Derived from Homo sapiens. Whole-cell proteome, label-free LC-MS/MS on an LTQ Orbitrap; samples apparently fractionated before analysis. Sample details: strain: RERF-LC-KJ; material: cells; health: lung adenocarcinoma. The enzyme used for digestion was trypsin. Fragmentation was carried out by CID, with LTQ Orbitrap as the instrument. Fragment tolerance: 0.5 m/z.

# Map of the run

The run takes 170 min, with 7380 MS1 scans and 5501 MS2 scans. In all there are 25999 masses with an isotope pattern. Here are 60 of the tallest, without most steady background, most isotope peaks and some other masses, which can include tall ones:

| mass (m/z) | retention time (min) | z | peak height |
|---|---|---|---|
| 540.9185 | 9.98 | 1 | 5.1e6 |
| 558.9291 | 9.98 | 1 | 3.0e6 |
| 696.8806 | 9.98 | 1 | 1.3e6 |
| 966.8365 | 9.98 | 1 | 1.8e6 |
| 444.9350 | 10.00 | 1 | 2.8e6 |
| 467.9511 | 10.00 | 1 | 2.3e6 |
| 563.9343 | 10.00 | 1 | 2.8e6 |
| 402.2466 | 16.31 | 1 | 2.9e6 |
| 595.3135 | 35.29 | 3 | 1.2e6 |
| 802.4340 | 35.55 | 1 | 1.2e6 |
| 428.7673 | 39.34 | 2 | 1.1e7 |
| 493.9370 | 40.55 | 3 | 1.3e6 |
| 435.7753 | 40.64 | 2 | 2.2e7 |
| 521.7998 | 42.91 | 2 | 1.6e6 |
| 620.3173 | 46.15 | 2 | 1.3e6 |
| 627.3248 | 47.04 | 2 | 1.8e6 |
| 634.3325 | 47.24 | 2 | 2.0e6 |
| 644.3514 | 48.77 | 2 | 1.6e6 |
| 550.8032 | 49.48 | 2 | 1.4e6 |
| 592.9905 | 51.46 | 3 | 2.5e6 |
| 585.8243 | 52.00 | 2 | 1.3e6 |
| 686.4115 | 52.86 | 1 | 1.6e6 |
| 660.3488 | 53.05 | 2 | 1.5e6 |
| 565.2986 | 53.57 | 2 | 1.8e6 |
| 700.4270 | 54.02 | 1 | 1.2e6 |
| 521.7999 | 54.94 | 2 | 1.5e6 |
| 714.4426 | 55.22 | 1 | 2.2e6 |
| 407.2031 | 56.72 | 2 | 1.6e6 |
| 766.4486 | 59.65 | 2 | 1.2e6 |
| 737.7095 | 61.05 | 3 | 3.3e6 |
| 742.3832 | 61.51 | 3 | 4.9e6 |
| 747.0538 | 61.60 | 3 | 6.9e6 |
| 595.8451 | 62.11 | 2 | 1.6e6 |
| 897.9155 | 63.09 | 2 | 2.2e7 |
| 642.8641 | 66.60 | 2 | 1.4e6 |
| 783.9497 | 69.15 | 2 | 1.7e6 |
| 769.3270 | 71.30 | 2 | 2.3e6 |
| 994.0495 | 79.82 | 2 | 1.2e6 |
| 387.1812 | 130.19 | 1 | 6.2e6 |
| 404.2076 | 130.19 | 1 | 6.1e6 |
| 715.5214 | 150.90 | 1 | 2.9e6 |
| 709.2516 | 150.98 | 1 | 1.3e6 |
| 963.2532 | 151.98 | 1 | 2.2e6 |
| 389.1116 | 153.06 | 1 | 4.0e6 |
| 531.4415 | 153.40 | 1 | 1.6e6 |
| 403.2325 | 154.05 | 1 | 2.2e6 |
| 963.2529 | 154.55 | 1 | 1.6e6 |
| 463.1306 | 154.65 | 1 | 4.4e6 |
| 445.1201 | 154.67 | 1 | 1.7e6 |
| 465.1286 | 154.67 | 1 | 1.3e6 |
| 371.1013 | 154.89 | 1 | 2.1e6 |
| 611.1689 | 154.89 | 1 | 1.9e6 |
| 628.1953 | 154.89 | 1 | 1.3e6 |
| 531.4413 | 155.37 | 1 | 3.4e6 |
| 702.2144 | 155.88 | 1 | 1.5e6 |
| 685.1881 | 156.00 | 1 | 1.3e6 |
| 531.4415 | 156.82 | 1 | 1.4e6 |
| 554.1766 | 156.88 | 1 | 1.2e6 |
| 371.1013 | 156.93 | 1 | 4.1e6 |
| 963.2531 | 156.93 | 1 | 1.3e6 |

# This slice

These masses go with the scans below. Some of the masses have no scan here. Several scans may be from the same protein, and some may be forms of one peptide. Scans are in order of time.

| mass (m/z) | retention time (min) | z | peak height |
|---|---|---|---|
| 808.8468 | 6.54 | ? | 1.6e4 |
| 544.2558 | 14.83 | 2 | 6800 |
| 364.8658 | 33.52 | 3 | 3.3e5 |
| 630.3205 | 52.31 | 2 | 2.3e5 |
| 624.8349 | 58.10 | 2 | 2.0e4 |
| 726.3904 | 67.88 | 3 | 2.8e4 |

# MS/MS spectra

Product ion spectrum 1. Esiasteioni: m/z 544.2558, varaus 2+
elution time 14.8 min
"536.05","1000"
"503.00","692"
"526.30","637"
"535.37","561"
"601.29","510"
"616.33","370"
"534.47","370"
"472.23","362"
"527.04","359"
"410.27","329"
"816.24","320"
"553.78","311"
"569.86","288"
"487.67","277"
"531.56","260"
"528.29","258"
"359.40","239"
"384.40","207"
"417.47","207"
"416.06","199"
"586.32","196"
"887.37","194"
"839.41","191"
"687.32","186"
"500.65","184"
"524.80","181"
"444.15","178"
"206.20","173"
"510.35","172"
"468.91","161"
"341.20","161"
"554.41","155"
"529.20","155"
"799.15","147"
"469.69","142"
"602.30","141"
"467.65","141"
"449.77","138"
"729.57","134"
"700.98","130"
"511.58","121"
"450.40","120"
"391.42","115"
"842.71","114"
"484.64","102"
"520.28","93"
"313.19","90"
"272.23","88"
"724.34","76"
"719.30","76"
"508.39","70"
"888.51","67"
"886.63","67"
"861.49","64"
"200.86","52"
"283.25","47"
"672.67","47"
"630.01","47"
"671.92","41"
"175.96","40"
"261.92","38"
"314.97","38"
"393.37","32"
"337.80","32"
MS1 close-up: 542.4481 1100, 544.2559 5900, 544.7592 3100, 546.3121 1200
First choice: AEAEAEAGSPR (confidence 0.99)
From: Epiplakin (EPPK1, P58107)
Fragment ions: 536.05 (prec-NH3++) | 535.37 (prec-H2O++) | 601.29 (b6+) | 616.33 (y6+) | 472.23 (b5+) | 816.24 (y8+) | 359.40 (y3+) | 416.06 (y4+) | 887.37 (y9+) | 687.32 (y7+) | 444.15 (y9++ or a5+) | 341.20 (y3-H2O+) | 602.30 (b6+ 13C) | 272.23 (y2+ or b3+) | 888.51 (y9+ 13C)

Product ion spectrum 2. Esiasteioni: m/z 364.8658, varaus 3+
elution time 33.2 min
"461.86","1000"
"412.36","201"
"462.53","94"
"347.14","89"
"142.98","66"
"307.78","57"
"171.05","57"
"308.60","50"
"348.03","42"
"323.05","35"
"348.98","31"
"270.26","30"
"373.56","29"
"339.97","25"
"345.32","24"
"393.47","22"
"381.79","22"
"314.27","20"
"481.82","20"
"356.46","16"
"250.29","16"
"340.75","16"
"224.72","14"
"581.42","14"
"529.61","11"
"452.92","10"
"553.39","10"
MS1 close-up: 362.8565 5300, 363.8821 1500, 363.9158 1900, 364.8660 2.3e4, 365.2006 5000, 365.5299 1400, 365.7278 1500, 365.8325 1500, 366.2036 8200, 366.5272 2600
First choice: AVVTAATMSNK (confidence 0.80); something unlisted (confidence 0.20)
From: Metabotropic glutamate receptor 4 (GRM4, Q14833), if the peptide is right
Fragment ions: 461.86 (y9++) | 412.36 (y8++) | 142.98 (a2+) | 307.78 (b7++) | 171.05 (b2+) | 270.26 (b3+)

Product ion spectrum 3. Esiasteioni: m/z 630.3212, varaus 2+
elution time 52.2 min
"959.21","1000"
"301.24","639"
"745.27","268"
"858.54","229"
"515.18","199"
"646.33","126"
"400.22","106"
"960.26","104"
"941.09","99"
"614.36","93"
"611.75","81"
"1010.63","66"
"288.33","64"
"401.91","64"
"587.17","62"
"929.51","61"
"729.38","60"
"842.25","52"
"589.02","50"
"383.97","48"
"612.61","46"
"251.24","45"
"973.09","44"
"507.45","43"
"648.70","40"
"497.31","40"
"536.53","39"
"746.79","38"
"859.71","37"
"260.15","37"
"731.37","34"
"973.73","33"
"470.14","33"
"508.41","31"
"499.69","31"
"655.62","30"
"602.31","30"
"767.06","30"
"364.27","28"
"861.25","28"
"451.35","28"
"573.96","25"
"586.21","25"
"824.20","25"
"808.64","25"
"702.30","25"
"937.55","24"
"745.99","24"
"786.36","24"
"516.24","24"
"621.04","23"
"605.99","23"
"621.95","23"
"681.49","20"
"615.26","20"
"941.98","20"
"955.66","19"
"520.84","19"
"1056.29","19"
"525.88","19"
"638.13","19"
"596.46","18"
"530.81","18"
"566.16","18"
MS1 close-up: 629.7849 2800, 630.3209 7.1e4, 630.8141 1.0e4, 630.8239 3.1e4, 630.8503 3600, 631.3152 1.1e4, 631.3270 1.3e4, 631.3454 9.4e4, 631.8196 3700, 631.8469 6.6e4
First choice: SGDAAIVDMVPGK (confidence 0.90)
From: Elongation factor 1-alpha 1 (EEF1A1, P68104) (or a close relative)
Fragment ions: 959.21 (b10+) | 301.24 (y3+) | 745.27 (y7+) | 858.54 (y8+) | 515.18 (b6+) | 646.33 (y6+) | 400.22 (y4+) | 960.26 (b10+ 13C) | 614.36 (b7+) | 929.51 (y9+) | 729.38 (b8+) | 497.31 (b6-H2O+) | 859.71 (y8+ 13C) | 260.15 (b3+) | 516.24 (b6+ 13C) | 615.26 (b7+ 13C)

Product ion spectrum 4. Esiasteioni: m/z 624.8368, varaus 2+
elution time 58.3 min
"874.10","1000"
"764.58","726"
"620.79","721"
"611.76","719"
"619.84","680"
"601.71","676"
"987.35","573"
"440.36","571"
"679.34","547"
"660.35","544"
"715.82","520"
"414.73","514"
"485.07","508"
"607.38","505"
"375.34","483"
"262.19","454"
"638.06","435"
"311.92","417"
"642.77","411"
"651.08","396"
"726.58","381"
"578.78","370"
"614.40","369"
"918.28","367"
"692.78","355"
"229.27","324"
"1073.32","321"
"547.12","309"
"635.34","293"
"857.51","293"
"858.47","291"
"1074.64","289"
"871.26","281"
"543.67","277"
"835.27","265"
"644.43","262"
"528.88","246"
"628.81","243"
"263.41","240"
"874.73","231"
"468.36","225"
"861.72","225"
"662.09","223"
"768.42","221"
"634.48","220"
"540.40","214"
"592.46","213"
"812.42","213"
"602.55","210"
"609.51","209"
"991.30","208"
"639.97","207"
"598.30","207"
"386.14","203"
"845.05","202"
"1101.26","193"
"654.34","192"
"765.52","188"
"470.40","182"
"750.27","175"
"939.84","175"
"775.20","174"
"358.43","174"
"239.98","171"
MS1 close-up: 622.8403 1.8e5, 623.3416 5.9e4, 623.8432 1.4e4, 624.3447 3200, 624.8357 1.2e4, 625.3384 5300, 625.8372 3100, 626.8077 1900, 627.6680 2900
First choice: VANEAEFILSR (confidence 0.70); something unlisted (confidence 0.30)
From: Lipopolysaccharide-responsive and beige-like anchor protein (LRBA, P50851), if the peptide is right
Fragment ions: 764.58 (y6+) | 987.35 (b9+) | 375.34 (y3+) | 262.19 (y2+) | 614.40 (b6+) | 635.34 (y5+) | 857.51 (b8-NH3+) | 1074.64 (b10+) | 835.27 (y7+) | 468.36 (b5-NH3+) | 386.14 (a4+) | 765.52 (y6+ 13C) | 470.40 (y4-H2O+)

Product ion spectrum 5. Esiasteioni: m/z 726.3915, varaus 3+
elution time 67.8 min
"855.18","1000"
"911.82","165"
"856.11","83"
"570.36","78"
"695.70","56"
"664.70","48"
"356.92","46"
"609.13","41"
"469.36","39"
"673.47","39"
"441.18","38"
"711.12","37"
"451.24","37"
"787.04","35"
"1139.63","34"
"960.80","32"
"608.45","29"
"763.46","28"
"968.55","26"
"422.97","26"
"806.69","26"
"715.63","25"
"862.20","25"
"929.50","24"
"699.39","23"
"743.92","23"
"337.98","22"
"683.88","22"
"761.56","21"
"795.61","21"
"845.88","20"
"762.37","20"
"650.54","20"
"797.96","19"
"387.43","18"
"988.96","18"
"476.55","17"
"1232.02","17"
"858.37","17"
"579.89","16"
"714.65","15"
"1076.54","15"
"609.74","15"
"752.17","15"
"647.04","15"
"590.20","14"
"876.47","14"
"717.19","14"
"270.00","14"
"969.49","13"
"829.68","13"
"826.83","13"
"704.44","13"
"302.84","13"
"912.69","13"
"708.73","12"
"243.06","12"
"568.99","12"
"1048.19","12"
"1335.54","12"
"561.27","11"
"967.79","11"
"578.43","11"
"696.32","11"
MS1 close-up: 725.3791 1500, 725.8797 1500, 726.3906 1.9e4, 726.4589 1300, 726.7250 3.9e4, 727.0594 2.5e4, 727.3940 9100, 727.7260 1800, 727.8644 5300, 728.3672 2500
First choice: ARALGTEVIQLFPEKGNM(+15.99)GK at M+2 (confidence 0.60); ARALGTEVIQ(+0.98)LFPEKGNM(+15.99)GK at M+1 (confidence 0.20); ARALGTEVIQLFPEKGN(+0.98)M(+15.99)GK at M+1 (confidence 0.05)
Either deamidation, or the instrument picked a heavier isotope.
From: Apoptosis-inducing factor 1, mitochondrial (AIFM1, O95831)
Fragment ions (best match): 911.82 (b9+) | 570.36 (b6+) | 469.36 (b5+) | 451.24 (b5-H2O+) | 763.46 (b14++) | 699.39 (b7+) | 912.69 (b9+ 13C)

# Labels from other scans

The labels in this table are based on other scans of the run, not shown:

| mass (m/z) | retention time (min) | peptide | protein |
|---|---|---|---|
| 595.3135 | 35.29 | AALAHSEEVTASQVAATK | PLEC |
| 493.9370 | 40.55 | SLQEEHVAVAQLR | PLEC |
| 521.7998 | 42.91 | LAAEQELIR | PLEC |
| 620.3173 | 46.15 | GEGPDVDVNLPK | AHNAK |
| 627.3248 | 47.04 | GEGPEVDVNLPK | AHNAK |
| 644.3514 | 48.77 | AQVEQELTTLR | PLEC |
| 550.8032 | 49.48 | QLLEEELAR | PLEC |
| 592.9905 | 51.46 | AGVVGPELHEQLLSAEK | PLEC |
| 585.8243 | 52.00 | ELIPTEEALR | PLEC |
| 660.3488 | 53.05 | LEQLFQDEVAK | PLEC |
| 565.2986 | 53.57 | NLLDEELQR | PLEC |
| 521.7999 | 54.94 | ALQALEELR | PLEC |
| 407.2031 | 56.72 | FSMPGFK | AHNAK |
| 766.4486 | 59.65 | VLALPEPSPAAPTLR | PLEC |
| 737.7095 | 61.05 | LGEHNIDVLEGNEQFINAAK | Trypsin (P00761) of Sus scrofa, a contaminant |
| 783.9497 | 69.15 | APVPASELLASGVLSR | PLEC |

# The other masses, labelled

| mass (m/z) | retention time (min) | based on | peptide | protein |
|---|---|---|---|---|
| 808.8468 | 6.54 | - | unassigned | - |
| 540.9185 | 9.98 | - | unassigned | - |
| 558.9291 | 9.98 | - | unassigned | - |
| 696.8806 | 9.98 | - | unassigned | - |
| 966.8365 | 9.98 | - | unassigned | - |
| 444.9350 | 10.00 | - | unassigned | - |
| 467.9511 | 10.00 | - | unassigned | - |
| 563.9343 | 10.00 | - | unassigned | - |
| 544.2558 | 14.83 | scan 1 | AEAEAEAGSPR | EPPK1 |
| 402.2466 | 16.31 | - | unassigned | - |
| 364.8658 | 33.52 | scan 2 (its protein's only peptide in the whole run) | AVVTAATMSNK (uncertain) | GRM4, if the peptide is right (rests on one peptide) |
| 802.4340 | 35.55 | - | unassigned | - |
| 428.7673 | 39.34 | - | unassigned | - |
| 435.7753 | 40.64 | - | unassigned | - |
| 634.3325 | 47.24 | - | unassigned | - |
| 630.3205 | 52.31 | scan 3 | SGDAAIVDMVPGK | EEF1A1 (or a close relative) |
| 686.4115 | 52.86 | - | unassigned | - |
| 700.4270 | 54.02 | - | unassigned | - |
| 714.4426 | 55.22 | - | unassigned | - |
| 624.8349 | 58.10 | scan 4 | VANEAEFILSR (uncertain) | LRBA, if the peptide is right |
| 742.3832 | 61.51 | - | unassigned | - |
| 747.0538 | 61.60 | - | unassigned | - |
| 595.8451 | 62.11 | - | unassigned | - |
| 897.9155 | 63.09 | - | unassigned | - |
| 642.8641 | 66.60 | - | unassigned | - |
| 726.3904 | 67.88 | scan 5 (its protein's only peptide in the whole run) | ARALGTEVIQLFPEKGNM(+15.99)GK at M+2 (uncertain) | AIFM1 (rests on one peptide) |
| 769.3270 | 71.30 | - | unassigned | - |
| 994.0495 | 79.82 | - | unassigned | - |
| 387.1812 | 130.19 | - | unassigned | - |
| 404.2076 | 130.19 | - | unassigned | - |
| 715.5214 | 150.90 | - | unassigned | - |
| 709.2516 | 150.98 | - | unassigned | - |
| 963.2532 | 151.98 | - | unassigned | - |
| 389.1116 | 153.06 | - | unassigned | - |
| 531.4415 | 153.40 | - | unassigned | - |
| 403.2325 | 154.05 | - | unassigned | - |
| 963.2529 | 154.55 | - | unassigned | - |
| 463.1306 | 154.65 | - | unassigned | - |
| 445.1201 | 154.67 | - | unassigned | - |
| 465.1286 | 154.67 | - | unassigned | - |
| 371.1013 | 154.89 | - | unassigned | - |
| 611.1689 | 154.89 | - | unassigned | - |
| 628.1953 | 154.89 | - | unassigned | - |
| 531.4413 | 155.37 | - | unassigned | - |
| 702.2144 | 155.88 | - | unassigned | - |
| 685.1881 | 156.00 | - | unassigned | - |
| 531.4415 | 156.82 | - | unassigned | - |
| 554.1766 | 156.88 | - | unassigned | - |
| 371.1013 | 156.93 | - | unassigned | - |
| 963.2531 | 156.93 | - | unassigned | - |